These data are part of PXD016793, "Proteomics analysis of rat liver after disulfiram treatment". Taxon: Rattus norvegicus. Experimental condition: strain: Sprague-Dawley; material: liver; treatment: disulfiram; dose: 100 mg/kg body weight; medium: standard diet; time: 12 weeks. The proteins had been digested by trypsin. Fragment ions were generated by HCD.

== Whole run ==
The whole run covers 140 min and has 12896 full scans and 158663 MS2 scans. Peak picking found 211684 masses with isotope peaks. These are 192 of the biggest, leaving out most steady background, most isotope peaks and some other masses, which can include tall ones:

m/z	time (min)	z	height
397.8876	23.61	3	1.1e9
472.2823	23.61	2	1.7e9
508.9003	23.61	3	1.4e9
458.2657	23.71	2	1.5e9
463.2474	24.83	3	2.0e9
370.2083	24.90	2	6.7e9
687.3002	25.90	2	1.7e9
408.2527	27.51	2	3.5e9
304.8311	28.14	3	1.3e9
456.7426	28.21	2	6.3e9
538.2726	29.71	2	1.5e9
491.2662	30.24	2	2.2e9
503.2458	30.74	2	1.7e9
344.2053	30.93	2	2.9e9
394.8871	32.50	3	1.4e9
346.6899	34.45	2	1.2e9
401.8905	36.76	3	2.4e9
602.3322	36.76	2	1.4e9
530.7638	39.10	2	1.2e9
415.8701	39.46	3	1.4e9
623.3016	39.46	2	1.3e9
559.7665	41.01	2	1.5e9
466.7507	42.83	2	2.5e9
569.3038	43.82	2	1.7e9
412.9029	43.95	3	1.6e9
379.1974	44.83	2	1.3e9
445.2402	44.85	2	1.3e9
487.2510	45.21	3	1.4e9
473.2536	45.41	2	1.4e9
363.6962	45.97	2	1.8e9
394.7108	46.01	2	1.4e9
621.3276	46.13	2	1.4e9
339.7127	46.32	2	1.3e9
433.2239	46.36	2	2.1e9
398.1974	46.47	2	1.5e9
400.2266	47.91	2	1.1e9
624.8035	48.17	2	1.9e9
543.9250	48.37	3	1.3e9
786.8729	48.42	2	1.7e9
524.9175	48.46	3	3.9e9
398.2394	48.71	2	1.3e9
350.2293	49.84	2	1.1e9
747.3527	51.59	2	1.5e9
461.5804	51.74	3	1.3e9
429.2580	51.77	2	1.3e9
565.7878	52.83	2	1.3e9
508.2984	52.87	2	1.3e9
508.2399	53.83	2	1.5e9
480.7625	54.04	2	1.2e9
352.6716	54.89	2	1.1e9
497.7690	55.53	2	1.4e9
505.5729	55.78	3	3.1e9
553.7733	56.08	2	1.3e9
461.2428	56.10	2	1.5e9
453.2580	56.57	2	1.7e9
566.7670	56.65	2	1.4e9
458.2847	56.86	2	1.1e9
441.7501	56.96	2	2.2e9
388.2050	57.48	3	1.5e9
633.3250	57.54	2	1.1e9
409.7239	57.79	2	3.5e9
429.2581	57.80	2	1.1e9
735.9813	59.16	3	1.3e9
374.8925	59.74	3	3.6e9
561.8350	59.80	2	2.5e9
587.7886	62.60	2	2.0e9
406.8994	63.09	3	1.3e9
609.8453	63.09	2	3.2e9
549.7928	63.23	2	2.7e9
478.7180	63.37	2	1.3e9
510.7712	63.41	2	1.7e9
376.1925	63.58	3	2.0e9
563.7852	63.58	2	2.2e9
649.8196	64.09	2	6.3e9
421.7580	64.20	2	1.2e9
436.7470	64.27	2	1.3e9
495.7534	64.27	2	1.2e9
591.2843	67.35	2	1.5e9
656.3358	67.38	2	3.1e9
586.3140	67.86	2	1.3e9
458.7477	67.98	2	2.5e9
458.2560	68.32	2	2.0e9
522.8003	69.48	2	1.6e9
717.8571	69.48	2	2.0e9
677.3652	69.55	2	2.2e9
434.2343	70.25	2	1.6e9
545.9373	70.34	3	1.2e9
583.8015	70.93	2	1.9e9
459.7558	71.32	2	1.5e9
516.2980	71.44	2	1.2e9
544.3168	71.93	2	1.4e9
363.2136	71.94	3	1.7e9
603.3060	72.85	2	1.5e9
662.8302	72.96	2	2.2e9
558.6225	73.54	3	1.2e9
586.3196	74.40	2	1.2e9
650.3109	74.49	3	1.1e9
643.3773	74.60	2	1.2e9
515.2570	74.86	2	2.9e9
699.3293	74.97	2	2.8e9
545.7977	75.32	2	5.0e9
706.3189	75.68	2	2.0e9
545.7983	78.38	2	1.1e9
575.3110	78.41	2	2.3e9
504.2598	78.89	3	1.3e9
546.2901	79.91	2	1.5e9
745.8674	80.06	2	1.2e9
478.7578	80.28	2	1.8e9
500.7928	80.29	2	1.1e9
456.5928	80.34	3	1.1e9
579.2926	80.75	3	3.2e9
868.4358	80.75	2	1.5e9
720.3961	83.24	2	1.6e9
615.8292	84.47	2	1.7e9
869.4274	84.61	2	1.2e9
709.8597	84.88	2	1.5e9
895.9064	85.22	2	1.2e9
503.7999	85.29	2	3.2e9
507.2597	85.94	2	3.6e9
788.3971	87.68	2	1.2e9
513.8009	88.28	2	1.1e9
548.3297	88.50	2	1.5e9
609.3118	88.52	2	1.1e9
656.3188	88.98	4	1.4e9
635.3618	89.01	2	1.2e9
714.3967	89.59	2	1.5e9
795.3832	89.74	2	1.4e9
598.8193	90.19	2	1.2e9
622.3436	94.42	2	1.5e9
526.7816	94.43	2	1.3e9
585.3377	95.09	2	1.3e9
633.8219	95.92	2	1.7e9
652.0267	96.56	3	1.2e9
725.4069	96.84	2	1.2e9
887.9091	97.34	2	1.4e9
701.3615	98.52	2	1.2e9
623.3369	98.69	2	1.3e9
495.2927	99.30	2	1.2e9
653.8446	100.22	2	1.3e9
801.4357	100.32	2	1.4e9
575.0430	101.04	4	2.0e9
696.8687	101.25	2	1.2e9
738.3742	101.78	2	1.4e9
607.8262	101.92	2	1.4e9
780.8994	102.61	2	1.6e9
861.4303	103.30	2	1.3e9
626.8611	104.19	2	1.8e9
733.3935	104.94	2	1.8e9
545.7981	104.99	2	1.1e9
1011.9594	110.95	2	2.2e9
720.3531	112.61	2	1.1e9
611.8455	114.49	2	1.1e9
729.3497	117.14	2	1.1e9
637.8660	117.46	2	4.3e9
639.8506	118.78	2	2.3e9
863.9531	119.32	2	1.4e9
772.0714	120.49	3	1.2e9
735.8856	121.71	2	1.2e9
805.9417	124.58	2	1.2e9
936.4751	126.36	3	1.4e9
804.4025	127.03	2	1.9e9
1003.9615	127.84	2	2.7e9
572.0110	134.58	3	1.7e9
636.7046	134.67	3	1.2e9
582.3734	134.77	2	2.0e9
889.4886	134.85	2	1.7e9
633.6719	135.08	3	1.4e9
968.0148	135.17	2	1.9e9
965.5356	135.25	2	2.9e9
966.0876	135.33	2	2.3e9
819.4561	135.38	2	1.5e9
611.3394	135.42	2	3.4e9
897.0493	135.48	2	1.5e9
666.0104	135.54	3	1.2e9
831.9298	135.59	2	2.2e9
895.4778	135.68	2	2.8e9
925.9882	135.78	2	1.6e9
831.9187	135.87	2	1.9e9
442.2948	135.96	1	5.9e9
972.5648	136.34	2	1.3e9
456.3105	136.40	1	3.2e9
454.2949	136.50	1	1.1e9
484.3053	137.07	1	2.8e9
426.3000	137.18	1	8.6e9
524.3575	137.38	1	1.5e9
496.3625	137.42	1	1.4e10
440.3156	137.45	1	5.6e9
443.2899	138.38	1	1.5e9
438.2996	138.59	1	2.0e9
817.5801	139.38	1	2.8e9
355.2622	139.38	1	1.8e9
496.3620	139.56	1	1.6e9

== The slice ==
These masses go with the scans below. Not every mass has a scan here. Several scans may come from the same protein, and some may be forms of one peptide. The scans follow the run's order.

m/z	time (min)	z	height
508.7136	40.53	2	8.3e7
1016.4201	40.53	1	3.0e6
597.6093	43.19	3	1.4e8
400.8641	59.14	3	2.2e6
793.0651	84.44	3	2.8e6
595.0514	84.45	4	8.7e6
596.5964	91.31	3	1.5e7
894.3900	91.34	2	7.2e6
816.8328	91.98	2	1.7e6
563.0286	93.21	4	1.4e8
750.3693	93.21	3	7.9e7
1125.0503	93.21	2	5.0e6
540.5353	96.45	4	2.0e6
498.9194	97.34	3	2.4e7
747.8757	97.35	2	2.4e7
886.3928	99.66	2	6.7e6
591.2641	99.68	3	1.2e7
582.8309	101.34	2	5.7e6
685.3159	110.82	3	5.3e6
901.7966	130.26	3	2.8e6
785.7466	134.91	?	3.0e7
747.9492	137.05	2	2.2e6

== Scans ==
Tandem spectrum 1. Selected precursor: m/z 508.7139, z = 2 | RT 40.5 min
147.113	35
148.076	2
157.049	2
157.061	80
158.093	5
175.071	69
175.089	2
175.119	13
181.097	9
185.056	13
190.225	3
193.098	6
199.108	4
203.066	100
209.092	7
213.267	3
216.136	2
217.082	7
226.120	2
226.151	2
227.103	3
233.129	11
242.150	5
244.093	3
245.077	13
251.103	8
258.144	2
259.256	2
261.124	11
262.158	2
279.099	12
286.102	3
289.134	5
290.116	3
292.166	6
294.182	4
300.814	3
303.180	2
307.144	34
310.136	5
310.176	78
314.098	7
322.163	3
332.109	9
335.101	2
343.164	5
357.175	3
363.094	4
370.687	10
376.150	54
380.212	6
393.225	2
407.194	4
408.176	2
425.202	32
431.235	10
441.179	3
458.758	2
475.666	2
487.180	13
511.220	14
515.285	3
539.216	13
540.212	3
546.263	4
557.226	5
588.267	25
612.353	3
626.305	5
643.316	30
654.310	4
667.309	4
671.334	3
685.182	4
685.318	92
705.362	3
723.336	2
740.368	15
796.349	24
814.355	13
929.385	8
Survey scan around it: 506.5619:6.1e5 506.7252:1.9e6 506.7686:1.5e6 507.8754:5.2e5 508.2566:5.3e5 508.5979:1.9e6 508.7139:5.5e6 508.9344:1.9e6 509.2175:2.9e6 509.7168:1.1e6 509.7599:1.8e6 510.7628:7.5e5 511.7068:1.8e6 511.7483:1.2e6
First choice: SDEPYDYK
Estimated probability: 0.99
Peaks accounted for:
* 147.113 = y1
* 175.071 = a2
* 185.056 = b2-H2O
* 199.108 = EP-CO internal
* 203.066 = b2
* 209.092 = EP-H2O internal
* 217.082 = DE-CO internal
* 227.103 = EP internal
* 233.129 = PY-CO internal
* 245.077 = DE internal
* 251.103 = YD-CO internal
* 261.124 = PY internal
* 279.099 = YD internal
* 292.166 = y2-H2O
* 310.176 = y2
* 314.098 = b3-H2O
* 332.109 = b3
* 343.164 = y5^2
* 376.150 = PYD internal
* 407.194 = y3-H2O
* 408.176 = y3-NH3
* 425.202 = y3
* 539.216 = PYDY internal
* 588.267 = y4
* 667.309 = y5-H2O
* 685.318 = y5
* 796.349 = y6-H2O
* 814.355 = y6
* 929.385 = y7

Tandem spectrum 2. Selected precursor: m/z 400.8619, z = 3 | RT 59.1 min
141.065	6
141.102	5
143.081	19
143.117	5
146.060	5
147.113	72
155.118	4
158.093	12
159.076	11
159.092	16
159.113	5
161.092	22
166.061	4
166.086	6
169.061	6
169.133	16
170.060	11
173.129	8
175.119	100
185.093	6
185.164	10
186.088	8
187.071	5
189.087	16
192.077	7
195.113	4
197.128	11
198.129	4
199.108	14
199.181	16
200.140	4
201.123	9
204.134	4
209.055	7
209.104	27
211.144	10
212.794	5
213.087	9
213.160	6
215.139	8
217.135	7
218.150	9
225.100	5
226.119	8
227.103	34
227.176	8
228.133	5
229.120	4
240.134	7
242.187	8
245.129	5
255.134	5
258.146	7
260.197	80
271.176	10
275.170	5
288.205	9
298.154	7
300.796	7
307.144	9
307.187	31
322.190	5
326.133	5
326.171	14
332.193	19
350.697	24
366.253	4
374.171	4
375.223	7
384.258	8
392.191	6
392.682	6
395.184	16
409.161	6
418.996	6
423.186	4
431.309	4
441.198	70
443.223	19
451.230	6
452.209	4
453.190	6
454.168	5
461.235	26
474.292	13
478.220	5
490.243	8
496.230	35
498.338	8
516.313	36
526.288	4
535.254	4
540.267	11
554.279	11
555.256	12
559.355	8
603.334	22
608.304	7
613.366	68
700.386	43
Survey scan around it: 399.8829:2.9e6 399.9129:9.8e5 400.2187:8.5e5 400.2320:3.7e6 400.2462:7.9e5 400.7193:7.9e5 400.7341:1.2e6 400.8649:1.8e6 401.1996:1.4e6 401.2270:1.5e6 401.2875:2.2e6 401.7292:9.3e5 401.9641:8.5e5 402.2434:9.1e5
First choice: AHWTPFEGQK
Estimated probability: 0.90
Peaks accounted for:
* 147.113 = y1
* 159.092 = imm W
* 189.087 = b3-H2O^2
* 209.104 = b2
* 258.146 = y2-NH3
* 275.170 = y2
* 332.193 = y3
* 395.184 = b3
* 443.223 = y4-H2O
* 461.235 = y4
* 478.220 = b4-H2O
* 496.230 = b4
* 608.304 = y5
Another precursor seems to contribute: VPEVDIK (2+, m/z 400.23): b2 197.128, y2 260.197, b3 326.171, y3 375.223, y4 474.292, b5 540.267, y5 603.334, y6 700.386

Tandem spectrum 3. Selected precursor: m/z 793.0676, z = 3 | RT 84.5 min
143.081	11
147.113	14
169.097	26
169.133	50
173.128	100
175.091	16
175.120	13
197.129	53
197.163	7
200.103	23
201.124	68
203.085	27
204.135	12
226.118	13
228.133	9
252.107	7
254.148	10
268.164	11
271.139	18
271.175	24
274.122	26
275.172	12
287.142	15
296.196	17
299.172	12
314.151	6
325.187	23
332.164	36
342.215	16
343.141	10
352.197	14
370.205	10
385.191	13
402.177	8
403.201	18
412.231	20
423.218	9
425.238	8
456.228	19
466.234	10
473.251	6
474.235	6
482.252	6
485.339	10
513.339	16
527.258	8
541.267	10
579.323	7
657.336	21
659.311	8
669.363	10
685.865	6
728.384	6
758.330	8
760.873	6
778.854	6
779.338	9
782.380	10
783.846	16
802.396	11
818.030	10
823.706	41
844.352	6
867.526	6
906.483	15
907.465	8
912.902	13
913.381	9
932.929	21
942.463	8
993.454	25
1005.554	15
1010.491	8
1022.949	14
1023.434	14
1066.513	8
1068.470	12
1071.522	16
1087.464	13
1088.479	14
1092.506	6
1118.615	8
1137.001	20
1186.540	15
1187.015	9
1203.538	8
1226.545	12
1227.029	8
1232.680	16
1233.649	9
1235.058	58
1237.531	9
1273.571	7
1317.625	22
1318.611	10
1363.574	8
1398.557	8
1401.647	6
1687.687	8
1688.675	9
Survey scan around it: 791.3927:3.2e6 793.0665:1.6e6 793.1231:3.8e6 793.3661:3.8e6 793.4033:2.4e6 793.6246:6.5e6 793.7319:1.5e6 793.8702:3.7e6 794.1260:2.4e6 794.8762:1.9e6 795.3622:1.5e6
First choice: KLSAIPVSAFC(+57.02)DSESKPHFEK
Estimated probability: 0.90
Peaks accounted for:
* 147.113 = y1
* 423.218 = y3
* 513.339 = b5
* 657.336 = y5
* 867.526 = b9
* 932.929 = y16^2
* 1071.522 = y9-NH3
* 1186.540 = y10-NH3
* 1363.574 = y11

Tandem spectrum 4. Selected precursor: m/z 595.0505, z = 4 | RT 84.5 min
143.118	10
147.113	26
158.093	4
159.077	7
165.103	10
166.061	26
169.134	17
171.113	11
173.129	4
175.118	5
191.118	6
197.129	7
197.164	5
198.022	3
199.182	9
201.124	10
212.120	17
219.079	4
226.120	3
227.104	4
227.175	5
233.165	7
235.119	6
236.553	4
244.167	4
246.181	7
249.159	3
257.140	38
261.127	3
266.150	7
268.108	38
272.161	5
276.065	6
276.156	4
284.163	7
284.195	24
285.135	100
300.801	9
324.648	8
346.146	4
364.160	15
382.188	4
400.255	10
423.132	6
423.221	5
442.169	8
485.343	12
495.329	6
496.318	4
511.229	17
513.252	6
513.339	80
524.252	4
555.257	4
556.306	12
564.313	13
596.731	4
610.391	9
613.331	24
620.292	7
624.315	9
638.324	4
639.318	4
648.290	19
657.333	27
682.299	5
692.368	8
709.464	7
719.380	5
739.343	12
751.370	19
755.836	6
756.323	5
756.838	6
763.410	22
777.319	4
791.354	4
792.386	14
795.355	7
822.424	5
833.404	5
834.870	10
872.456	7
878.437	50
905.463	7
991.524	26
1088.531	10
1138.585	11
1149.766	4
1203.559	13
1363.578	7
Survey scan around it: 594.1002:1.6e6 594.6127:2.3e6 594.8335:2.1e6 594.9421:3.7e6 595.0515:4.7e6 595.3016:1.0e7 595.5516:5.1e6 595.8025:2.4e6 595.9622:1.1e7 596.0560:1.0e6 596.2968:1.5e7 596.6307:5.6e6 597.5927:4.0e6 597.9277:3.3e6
The same neutral mass as scan 3, at another charge and at about the same time. Recurring here: scan 3's b5, y1, y3, y5 and y11.
First choice: KLSAIPVSAFC(+57.02)DSESKPHFEK
Estimated probability: 0.99
Peaks accounted for:
* 147.113 = y1
* 272.161 = LSA internal
* 276.156 = y2
* 400.255 = b4
* 423.132 = FC(+57.02)D internal
* 423.221 = y3
* 485.343 = a5
* 495.329 = b5-H2O
* 496.318 = b5-NH3
* 513.339 = b5
* 610.391 = b6
* 639.318 = y5-H2O
* 657.333 = y5
* 682.299 = y11^2
* 709.464 = b7
* 755.836 = y12^2
* 791.354 = y13^2
* 834.870 = y14^2
* 872.456 = y7
* 1088.531 = y9
* 1203.559 = y10
* 1363.578 = y11
Another precursor seems to contribute: FHPEHFLDAQGNFVK (3+, m/z 595.96): y2 246.181, b2 285.135, b3 382.188, b4 511.229, y5 564.313, b5 648.290, y6 692.368, y7 763.410, b6 795.355, y8 878.437, y9 991.524, y10 1138.585

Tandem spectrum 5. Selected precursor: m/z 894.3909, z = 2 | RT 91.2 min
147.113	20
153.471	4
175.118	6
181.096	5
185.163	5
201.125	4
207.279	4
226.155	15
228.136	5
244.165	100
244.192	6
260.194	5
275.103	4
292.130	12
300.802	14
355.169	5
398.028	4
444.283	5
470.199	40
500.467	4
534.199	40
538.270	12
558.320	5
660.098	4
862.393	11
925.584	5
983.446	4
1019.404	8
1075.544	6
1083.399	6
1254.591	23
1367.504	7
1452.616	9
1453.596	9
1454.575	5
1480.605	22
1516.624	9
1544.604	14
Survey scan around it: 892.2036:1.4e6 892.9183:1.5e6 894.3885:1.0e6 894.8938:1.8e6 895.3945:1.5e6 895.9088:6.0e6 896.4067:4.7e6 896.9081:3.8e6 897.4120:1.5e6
First choice: RM(+15.99)DDPEC(+57.02)YFNSLPK
Estimated probability: 0.90
Peaks accounted for:
* 147.113 = y1
* 201.125 = SL internal
* 226.155 = y2-H2O
* 244.165 = y2
* 444.283 = y4
* 470.199 = b4-CH4SO
* 534.199 = b4
* 558.320 = y5
* 862.393 = prec-CH4SO^2
* 1083.399 = b8
* 1254.591 = y10
* 1516.624 = a12
* 1544.604 = b12

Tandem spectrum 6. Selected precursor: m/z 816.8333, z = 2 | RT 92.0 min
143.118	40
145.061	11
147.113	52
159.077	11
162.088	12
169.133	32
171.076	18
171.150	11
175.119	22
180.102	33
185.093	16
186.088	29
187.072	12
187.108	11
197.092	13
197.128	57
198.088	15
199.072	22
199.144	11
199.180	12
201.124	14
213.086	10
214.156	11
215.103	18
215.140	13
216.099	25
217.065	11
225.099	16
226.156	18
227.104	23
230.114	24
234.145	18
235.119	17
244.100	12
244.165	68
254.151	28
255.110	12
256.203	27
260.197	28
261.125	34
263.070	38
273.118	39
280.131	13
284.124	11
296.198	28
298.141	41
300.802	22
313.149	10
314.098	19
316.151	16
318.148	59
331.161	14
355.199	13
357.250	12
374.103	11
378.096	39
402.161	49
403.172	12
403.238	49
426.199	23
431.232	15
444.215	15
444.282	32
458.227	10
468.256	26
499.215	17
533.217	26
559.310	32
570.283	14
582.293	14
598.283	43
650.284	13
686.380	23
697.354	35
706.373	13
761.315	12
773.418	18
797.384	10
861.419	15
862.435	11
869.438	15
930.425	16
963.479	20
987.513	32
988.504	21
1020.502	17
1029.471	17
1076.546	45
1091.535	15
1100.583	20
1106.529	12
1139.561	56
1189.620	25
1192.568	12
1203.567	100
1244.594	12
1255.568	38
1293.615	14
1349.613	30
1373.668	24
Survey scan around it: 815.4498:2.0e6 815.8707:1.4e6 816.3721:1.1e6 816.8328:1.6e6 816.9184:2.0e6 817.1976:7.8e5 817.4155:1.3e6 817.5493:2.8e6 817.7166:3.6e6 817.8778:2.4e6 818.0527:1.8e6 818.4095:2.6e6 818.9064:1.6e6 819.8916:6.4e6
Compared with scan 5, the neutral mass is about 155.12 Da lighter. Recurring here: that scan's y1, y2 and y4.
First choice: M(+15.99)DDPEC(+57.02)YFN(+0.98)SLPK
Estimated probability: 0.99
Peaks accounted for:
* 147.113 = y1
* 199.072 = b2-CH4SO
* 226.156 = y2-H2O
* 244.165 = y2
* 263.070 = b2
* 314.098 = b3-CH4SO
* 357.250 = y3
* 378.096 = b3
* 444.282 = y4
* 559.310 = y5
* 706.373 = y6
* 869.438 = y7
* 1029.471 = y8
* 1255.568 = y10

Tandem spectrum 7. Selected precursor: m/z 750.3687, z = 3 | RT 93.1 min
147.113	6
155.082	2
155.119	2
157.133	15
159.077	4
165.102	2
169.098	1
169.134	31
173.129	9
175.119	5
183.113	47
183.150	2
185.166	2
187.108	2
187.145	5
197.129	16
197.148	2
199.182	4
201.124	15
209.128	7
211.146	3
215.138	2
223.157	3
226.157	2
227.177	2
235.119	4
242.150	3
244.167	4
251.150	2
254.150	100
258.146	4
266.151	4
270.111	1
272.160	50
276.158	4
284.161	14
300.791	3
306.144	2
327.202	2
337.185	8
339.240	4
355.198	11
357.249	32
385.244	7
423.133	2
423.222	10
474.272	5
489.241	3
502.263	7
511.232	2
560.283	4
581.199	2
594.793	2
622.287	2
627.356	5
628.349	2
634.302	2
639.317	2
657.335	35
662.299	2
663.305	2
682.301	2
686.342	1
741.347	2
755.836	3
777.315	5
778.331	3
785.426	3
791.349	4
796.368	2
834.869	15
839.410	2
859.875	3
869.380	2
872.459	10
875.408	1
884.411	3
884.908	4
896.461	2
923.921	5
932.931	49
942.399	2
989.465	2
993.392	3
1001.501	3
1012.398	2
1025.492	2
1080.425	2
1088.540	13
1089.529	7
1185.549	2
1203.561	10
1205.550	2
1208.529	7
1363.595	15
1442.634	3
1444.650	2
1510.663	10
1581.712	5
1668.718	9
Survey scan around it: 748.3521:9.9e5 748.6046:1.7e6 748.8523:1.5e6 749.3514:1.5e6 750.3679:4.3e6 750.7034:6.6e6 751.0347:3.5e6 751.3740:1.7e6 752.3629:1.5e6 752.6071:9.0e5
Compared with scan 4, the neutral mass is about 128.09 Da lighter. The peaks in common include scan 4's y7, y9, y10, y11, y11^2, y12^2, y13^2 and y14^2. Shifted by that mass: that scan's b4 to 272.160 (b3 here), b5 to 385.244 (b4 here).
First choice: LSAIPVSAFC(+57.02)DSESKPHFEK
Estimated probability: 0.99
Peaks accounted for:
* 147.113 = y1
* 159.077 = SA internal
* 169.098 = VS-H2O internal
* 169.134 = PV-CO internal
* 173.129 = a2
* 183.113 = b2-H2O
* 183.150 = IP-CO internal
* 187.108 = VS internal
* 197.129 = PV internal
* 201.124 = b2
* 211.146 = IP internal
* 226.157 = KP internal
* 235.119 = PH internal
* 244.167 = a3
* 254.150 = b3-H2O
* 258.146 = y2-H2O
* 266.151 = PVS-H2O internal
* 272.160 = b3
* 276.158 = y2
* 284.161 = PVS internal
* 306.144 = SAF internal
* 355.198 = PVSA internal
* 357.249 = a4
* 385.244 = b4
* 423.133 = FC(+57.02)D internal
* 423.222 = y3
* 502.263 = PVSAF internal
* 511.232 = PHFE internal
* 560.283 = y4
* 639.317 = y5-H2O
* 657.335 = y5
* 662.299 = PVSAFC(+57.02) internal
* 682.301 = y11^2
* 755.836 = y12^2
* 785.426 = y6
* 791.349 = y13^2
* 834.869 = y14^2
* 872.459 = y7
* 875.408 = y15-H2O^2
* 884.411 = y15^2
* 884.908 = y15^2 M+1
* 923.921 = y16-H2O^2
* 932.931 = y16^2
* 989.465 = y17^2
* 1001.501 = y8
* 1088.540 = y9
* 1185.549 = y10-H2O
* 1203.561 = y10
* 1363.595 = y11
* 1510.663 = y12
* 1581.712 = y13
* 1668.718 = y14

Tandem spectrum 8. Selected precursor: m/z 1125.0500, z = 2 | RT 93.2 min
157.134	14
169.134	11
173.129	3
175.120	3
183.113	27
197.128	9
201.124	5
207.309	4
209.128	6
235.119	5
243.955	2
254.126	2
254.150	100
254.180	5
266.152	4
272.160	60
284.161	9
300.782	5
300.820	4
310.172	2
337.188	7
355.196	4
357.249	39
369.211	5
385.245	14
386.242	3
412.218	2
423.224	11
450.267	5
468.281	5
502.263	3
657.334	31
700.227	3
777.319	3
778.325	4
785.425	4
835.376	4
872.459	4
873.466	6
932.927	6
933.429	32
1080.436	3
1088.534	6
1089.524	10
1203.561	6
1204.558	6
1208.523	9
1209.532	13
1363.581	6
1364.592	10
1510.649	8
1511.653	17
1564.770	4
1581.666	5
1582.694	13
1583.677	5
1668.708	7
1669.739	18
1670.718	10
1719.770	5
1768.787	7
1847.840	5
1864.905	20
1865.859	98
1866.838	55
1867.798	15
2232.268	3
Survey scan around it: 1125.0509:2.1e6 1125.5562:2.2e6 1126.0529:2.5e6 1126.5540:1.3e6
Same neutral mass as scan 7, in a different charge state and at about the same time. Shared peaks include that scan's y6, y7, y9, y10, y11, y12, y14 and y16^2.
First choice: LSAIPVSAFC(+57.02)DSESKPHFEK
Estimated probability: 0.99
Peaks accounted for:
* 173.129 = a2
* 183.113 = b2-H2O
* 201.124 = b2
* 254.150 = b3-H2O
* 272.160 = b3
* 284.161 = PVS internal
* 355.196 = PVSA internal
* 357.249 = a4
* 369.211 = SAIP internal
* 385.245 = b4
* 423.224 = y3
* 502.263 = PVSAF internal
* 657.334 = y5
* 785.425 = y6
* 872.459 = y7
* 932.927 = y16^2
* 1088.534 = y9
* 1203.561 = y10
* 1204.558 = y10 M+1
* 1363.581 = y11
* 1364.592 = y11 M+1
* 1510.649 = y12
* 1668.708 = y14
* 1847.840 = y16-NH3

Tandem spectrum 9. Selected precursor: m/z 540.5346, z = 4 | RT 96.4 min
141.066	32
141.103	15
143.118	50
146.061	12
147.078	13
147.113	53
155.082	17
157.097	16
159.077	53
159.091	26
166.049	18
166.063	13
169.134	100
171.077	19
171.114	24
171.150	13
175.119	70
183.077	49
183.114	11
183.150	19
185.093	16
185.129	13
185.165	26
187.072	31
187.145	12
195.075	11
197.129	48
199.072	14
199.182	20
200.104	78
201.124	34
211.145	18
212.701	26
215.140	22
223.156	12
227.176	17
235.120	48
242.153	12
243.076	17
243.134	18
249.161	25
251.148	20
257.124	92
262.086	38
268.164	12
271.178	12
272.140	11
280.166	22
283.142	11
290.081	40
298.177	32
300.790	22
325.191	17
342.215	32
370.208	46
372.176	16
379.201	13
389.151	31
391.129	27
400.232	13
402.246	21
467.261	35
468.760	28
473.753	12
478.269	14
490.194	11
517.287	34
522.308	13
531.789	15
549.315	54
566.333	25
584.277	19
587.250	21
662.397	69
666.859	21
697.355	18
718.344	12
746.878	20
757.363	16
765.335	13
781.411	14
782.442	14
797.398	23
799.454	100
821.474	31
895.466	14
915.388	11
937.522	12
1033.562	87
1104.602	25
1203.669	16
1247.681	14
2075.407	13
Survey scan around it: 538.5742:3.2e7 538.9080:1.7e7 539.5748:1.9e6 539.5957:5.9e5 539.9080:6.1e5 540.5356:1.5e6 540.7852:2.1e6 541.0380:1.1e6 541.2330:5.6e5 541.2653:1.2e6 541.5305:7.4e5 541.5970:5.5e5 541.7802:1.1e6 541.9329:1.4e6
First choice: AQGLPVTC(+57.02)EVAPHHLFLNR
Estimated probability: 0.99
Peaks accounted for:
* 175.119 = y1
* 183.077 = b2-NH3
* 200.104 = b2
* 257.124 = b3
* 268.164 = GLP internal
* 272.140 = y2-NH3
* 280.166 = PVT-H2O internal
* 298.177 = PVT internal
* 342.215 = a4
* 370.208 = b4
* 372.176 = PHH internal
* 389.151 = C(+57.02)EV internal
* 391.129 = TC(+57.02)E internal
* 400.232 = y6^2
* 402.246 = y3
* 467.261 = b5
* 468.760 = y7^2
* 490.194 = VTC(+57.02)E internal
* 517.287 = y8^2
* 549.315 = y4
* 566.333 = b6
* 587.250 = PVTC(+57.02)E internal
* 662.397 = y5
* 666.859 = y11^2
* 746.878 = y12^2
* 782.442 = y6-NH3
* 797.398 = y13^2
* 799.454 = y6
* 895.466 = y15^2
* 1033.562 = y8
* 1104.602 = y9
* 1203.669 = y10

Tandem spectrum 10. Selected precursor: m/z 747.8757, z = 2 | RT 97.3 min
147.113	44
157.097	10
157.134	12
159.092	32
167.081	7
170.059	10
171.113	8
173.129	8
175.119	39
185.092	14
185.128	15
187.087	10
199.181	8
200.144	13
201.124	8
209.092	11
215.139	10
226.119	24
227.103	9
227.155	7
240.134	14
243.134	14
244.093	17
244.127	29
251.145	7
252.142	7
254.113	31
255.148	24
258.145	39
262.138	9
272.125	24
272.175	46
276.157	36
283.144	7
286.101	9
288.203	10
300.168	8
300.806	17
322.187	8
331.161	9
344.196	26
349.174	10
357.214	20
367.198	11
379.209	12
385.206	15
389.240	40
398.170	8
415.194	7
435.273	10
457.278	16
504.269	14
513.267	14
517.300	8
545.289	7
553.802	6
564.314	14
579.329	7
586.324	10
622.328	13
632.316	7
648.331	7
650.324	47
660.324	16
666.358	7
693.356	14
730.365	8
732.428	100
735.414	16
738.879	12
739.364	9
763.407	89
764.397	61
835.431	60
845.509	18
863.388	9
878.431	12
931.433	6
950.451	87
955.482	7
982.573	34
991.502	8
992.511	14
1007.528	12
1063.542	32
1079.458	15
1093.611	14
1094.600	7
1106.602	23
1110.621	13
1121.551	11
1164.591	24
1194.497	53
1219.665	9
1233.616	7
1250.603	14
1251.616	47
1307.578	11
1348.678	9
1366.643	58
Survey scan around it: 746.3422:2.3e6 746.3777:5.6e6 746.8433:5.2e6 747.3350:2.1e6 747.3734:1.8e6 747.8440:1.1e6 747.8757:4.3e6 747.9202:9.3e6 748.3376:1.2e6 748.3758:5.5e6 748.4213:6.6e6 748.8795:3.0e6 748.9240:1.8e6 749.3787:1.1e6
First choice: KDSTLDAAEEIFR
Estimated probability: 0.99
Peaks accounted for:
* 175.119 = y1
* 226.119 = b2-H2O
* 227.103 = b2-NH3
* 244.127 = b2
* 254.113 = AAE-H2O internal
* 272.125 = AAE internal
* 322.187 = y2
* 331.161 = b3
* 435.273 = y3
* 517.300 = a5
* 545.289 = b5
* 564.314 = y4
* 660.324 = b6
* 693.356 = y5
* 738.879 = prec-H2O^2
* 739.364 = prec-NH3^2
* 764.397 = y6
* 835.431 = y7
* 931.433 = b9
* 950.451 = y8
* 1063.542 = y9
* 1164.591 = y10
* 1233.616 = y11-H2O
* 1251.616 = y11
* 1366.643 = y12

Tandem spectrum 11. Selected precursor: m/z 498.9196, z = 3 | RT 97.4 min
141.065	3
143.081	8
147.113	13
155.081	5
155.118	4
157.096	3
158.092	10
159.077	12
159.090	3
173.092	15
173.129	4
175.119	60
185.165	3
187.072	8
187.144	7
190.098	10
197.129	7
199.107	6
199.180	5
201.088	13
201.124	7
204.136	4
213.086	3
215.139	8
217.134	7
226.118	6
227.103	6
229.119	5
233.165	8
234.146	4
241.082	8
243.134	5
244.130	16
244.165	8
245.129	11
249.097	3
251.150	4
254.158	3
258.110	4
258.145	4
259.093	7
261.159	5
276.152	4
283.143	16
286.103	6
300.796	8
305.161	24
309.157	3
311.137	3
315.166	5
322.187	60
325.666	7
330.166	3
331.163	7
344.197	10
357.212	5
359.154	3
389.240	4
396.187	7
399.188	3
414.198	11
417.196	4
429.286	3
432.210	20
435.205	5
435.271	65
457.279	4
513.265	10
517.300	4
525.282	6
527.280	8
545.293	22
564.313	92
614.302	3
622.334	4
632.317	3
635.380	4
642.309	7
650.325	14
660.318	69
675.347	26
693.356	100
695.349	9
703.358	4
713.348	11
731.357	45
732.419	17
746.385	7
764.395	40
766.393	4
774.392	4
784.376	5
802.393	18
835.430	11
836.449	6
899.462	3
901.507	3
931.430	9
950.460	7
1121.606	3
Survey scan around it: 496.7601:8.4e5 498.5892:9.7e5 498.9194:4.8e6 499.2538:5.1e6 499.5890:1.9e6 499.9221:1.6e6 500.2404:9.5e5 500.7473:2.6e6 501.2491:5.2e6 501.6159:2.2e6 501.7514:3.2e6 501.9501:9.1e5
The same neutral mass as scan 10, at another charge and at about the same time. Recurring here: scan 10's y1, y2, y3, y4, y5, y6, y7 and y8.
First choice: KDSTLDAAEEIFR
Estimated probability: 0.99
Peaks accounted for:
* 143.081 = AA internal
* 158.092 = y1-NH3
* 159.077 = DA-CO internal
* 173.092 = AE-CO internal
* 175.119 = y1
* 187.072 = DA internal
* 187.144 = TL-CO internal
* 197.129 = TL-H2O internal
* 201.088 = AE internal
* 201.124 = LD-CO internal
* 215.139 = TL internal
* 226.118 = b2-H2O
* 227.103 = b2-NH3
* 229.119 = LD internal
* 233.165 = IF-CO internal
* 241.082 = EE-H2O internal
* 243.134 = EI internal
* 244.130 = b2
* 258.110 = DAA internal
* 259.093 = EE internal
* 261.159 = IF internal
* 305.161 = y2-NH3
* 322.187 = y2
* 330.166 = TLD internal
* 331.163 = b3
* 414.198 = b4-H2O
* 417.196 = DSTL internal
* 432.210 = b4
* 435.271 = y3
* 517.300 = a5
* 527.280 = b5-H2O
* 545.293 = b5
* 564.313 = y4
* 642.309 = b6-H2O
* 660.318 = b6
* 675.347 = y5-H2O
* 693.356 = y5
* 703.358 = a7
* 713.348 = b7-H2O
* 731.357 = b7
* 746.385 = y6-H2O
* 764.395 = y6
* 784.376 = b8-H2O
* 802.393 = b8
* 835.430 = y7
* 931.430 = b9
* 950.460 = y8

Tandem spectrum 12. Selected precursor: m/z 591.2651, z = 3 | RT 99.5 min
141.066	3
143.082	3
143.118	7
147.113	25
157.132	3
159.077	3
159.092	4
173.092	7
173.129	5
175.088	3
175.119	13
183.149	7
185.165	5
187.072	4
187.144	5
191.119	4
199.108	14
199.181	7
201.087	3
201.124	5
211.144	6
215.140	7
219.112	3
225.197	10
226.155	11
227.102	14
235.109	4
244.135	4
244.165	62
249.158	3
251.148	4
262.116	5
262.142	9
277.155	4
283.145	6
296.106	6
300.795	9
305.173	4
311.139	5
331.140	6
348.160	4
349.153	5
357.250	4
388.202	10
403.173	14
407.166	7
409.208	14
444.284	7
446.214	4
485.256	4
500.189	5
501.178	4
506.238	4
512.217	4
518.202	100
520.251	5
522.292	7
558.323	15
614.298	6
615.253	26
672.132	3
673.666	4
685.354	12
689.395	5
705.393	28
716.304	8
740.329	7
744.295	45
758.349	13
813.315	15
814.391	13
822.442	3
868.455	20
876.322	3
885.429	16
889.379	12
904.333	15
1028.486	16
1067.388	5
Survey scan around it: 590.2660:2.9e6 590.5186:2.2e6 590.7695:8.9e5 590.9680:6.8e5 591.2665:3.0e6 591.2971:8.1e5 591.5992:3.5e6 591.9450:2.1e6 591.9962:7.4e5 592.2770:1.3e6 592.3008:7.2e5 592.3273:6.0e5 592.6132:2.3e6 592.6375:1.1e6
Against scan 5, the neutral mass is about 15.99 Da lighter. The peaks in common include scan 5's y1, y2, y4 and y5. Moved by the same mass: scan 5's b4 to 518.202, b8 to 1067.388.
First choice: RMDDPEC(+57.02)YFNSLPK
Estimated probability: 0.99
Peaks accounted for:
* 147.113 = y1
* 173.129 = SL-CO internal
* 183.149 = LP-CO internal
* 199.108 = PE-CO internal
* 201.124 = SL internal
* 211.144 = LP internal
* 226.155 = y2-H2O
* 227.102 = PE internal
* 244.165 = y2
* 283.145 = YF-CO internal
* 311.139 = YF internal
* 357.250 = y3
* 403.173 = b3
* 444.284 = y4
* 500.189 = b4-H2O
* 501.178 = b4-NH3
* 506.238 = y8-NH3^2
* 512.217 = YFNS internal
* 518.202 = b4
* 558.323 = y5
* 615.253 = b5
* 705.393 = y6
* 716.304 = a6
* 744.295 = b6
* 868.455 = y7
* 904.333 = b7
* 1028.486 = y8
* 1067.388 = b8

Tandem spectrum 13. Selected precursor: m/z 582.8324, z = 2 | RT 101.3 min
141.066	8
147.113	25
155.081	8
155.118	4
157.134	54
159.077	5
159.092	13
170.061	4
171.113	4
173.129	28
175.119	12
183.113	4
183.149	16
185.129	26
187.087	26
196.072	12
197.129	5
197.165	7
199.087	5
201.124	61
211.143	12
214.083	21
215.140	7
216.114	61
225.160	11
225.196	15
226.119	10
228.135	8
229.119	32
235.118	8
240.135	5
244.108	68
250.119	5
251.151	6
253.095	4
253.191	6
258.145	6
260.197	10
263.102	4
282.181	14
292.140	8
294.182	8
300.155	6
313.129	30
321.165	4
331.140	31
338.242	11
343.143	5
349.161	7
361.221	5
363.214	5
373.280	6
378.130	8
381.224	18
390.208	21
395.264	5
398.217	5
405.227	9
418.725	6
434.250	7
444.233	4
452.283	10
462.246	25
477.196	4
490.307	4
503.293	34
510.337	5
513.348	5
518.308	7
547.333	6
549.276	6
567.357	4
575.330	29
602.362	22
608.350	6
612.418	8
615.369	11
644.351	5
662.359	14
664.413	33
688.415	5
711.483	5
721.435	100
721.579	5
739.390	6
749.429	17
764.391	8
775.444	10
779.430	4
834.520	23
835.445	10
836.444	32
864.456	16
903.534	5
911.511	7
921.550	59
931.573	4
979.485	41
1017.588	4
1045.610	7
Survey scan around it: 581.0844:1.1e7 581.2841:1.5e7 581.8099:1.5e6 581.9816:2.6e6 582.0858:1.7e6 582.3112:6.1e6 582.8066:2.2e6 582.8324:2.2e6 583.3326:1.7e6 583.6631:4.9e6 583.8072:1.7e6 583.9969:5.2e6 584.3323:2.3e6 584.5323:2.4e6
First choice: GWSIGPGHLIK
Estimated probability: 0.99
Peaks accounted for:
* 147.113 = y1
* 159.092 = imm W
* 216.114 = a2
* 240.135 = SIG-H2O internal
* 244.108 = b2
* 258.145 = SIG internal
* 260.197 = y2
* 292.140 = PGH internal
* 313.129 = b3-H2O
* 331.140 = b3
* 349.161 = GPGH internal
* 361.221 = y7^2
* 373.280 = y3
* 405.227 = PGHL internal
* 510.337 = y4
* 518.308 = PGHLI internal
* 567.357 = y5
* 664.413 = y6
* 721.435 = y7
* 834.520 = y8
* 903.534 = y9-H2O
* 921.550 = y9

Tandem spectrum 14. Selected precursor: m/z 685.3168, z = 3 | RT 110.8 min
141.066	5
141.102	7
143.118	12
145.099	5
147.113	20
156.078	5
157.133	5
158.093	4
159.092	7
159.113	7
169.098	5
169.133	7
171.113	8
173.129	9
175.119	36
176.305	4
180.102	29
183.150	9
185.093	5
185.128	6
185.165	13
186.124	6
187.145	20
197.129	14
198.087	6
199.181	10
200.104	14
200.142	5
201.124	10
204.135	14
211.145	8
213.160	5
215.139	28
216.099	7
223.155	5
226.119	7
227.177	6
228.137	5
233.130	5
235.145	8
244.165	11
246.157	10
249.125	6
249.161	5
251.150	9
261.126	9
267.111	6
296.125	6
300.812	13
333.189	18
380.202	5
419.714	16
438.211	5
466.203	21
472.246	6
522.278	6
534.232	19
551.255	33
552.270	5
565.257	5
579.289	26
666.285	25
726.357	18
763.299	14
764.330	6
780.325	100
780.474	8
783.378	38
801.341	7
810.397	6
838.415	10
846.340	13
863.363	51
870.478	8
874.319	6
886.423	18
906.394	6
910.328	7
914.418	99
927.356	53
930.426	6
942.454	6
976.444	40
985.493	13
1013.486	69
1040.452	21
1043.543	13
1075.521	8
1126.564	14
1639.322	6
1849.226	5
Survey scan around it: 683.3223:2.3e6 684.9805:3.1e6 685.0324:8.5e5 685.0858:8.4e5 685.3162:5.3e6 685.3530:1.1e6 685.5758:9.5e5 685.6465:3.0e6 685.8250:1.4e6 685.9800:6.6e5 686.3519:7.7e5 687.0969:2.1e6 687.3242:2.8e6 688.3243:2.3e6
First choice: none found

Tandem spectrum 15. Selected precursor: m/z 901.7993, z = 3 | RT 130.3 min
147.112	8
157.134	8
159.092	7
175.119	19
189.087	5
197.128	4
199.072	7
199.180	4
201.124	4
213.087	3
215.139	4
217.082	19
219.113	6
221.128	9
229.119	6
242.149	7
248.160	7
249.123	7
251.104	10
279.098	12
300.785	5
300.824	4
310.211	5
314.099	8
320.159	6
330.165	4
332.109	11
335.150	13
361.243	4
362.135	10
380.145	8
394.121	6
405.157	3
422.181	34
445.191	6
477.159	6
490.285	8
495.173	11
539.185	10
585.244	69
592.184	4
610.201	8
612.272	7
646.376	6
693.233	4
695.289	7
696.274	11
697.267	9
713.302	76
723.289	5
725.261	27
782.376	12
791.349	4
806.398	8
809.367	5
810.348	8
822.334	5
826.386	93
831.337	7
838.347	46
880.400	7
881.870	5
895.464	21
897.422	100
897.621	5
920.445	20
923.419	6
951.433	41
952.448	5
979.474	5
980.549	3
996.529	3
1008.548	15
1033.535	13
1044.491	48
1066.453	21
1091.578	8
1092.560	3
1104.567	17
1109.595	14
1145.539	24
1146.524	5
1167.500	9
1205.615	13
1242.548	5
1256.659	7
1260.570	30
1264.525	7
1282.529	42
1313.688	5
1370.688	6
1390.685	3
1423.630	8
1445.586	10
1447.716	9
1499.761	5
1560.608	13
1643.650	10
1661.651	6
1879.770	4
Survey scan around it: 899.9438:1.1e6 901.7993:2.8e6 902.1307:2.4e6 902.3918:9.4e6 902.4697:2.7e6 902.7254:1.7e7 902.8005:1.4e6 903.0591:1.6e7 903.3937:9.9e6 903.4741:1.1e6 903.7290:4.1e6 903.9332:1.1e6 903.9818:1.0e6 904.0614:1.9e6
First choice: NERPDGILLTFGGQTALNC(+57.02)GVELTK
Estimated probability: 0.99
Peaks accounted for:
* 147.112 = y1
* 248.160 = y2
* 249.123 = b4^2
* 335.150 = b6^2
* 361.243 = y3
* 490.285 = y4
* 612.272 = b5
* 646.376 = y6
* 782.376 = b7
* 806.398 = y7
* 895.464 = b8
* 920.445 = y8
* 980.549 = a9
* 1008.548 = b9
* 1033.535 = y9
* 1091.578 = b10-H2O
* 1092.560 = b10-NH3
* 1104.567 = y10
* 1109.595 = b10
* 1205.615 = y11
* 1256.659 = b11
* 1313.688 = b12
* 1370.688 = b13
* 1390.685 = y13
* 1447.716 = y14

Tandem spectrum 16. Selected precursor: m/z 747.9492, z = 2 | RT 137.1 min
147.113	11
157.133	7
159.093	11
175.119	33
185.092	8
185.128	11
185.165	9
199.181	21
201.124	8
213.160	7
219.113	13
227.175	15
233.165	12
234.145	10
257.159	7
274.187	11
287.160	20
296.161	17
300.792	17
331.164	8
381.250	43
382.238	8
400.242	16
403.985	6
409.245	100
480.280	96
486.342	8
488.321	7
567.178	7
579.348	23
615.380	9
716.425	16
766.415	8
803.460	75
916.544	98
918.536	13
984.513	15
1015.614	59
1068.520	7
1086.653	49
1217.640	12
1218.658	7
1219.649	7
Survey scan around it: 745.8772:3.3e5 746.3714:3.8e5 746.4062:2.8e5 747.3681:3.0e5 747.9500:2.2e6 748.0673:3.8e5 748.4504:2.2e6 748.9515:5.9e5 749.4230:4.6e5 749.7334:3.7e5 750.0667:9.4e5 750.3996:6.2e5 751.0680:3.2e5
First choice: (-17.03)-QIALAVLSTELVVR
Estimated probability: 0.99
Peaks accounted for:
* 157.133 = IA-CO internal
* 175.119 = y1
* 185.128 = IA internal
* 185.165 = VL-CO internal
* 201.124 = LS internal
* 213.160 = VL internal
* 257.159 = y2-NH3
* 274.187 = y2
* 296.161 = b3
* 381.250 = a4
* 409.245 = b4
* 480.280 = b5
* 486.342 = y4
* 579.348 = b6
* 615.380 = y5
* 716.425 = y6
* 803.460 = y7
* 916.544 = y8
* 1015.614 = y9
* 1086.653 = y10

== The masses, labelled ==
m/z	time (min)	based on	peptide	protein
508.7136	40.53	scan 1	SDEPYDYK	Kyat3
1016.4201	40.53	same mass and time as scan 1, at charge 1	SDEPYDYK	Kyat3
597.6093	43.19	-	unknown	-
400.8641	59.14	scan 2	AHWTPFEGQK	Cad
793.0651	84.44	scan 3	KLSAIPVSAFC(+57.02)DSESKPHFEK	Kyat3
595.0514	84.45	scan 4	KLSAIPVSAFC(+57.02)DSESKPHFEK	Kyat3
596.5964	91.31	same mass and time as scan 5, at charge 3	RM(+15.99)DDPEC(+57.02)YFNSLPK	Kyat3
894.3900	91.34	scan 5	RM(+15.99)DDPEC(+57.02)YFNSLPK	Kyat3
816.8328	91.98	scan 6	M(+15.99)DDPEC(+57.02)YFN(+0.98)SLPK	Kyat3
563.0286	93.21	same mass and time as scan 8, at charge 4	LSAIPVSAFC(+57.02)DSESKPHFEK	Kyat3
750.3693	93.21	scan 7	LSAIPVSAFC(+57.02)DSESKPHFEK	Kyat3
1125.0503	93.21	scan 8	LSAIPVSAFC(+57.02)DSESKPHFEK	Kyat3
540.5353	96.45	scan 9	AQGLPVTC(+57.02)EVAPHHLFLNR	Cad
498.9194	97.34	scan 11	KDSTLDAAEEIFR	Kyat3
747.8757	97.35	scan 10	KDSTLDAAEEIFR	Kyat3
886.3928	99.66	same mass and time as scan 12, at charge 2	RMDDPEC(+57.02)YFNSLPK	Kyat3
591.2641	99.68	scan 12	RMDDPEC(+57.02)YFNSLPK	Kyat3
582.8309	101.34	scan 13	GWSIGPGHLIK	Kyat3
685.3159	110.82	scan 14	unknown	-
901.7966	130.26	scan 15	NERPDGILLTFGGQTALNC(+57.02)GVELTK	Cad
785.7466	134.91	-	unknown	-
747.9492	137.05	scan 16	(-17.03)-QIALAVLSTELVVR	Cad

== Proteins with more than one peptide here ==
- Scans 1, 3, 4, 5, 6, 7, 8, 10, 11, 12 and 13: 7 peptides of Kynurenine--oxoglutarate transaminase 3 (Kyat3, Q58FK9). These scans cover residues 290-300, 331-344, 389-396, 406-426 and 435-447 of its 454 residues.
- Scans 2, 9, 15 and 16: 4 peptides of Multifunctional protein CAD (Cad, A0A8I5ZMM2). These scans cover residues 545-569, 954-967, 1708-1726 and 1848-1857 of its 2321 residues.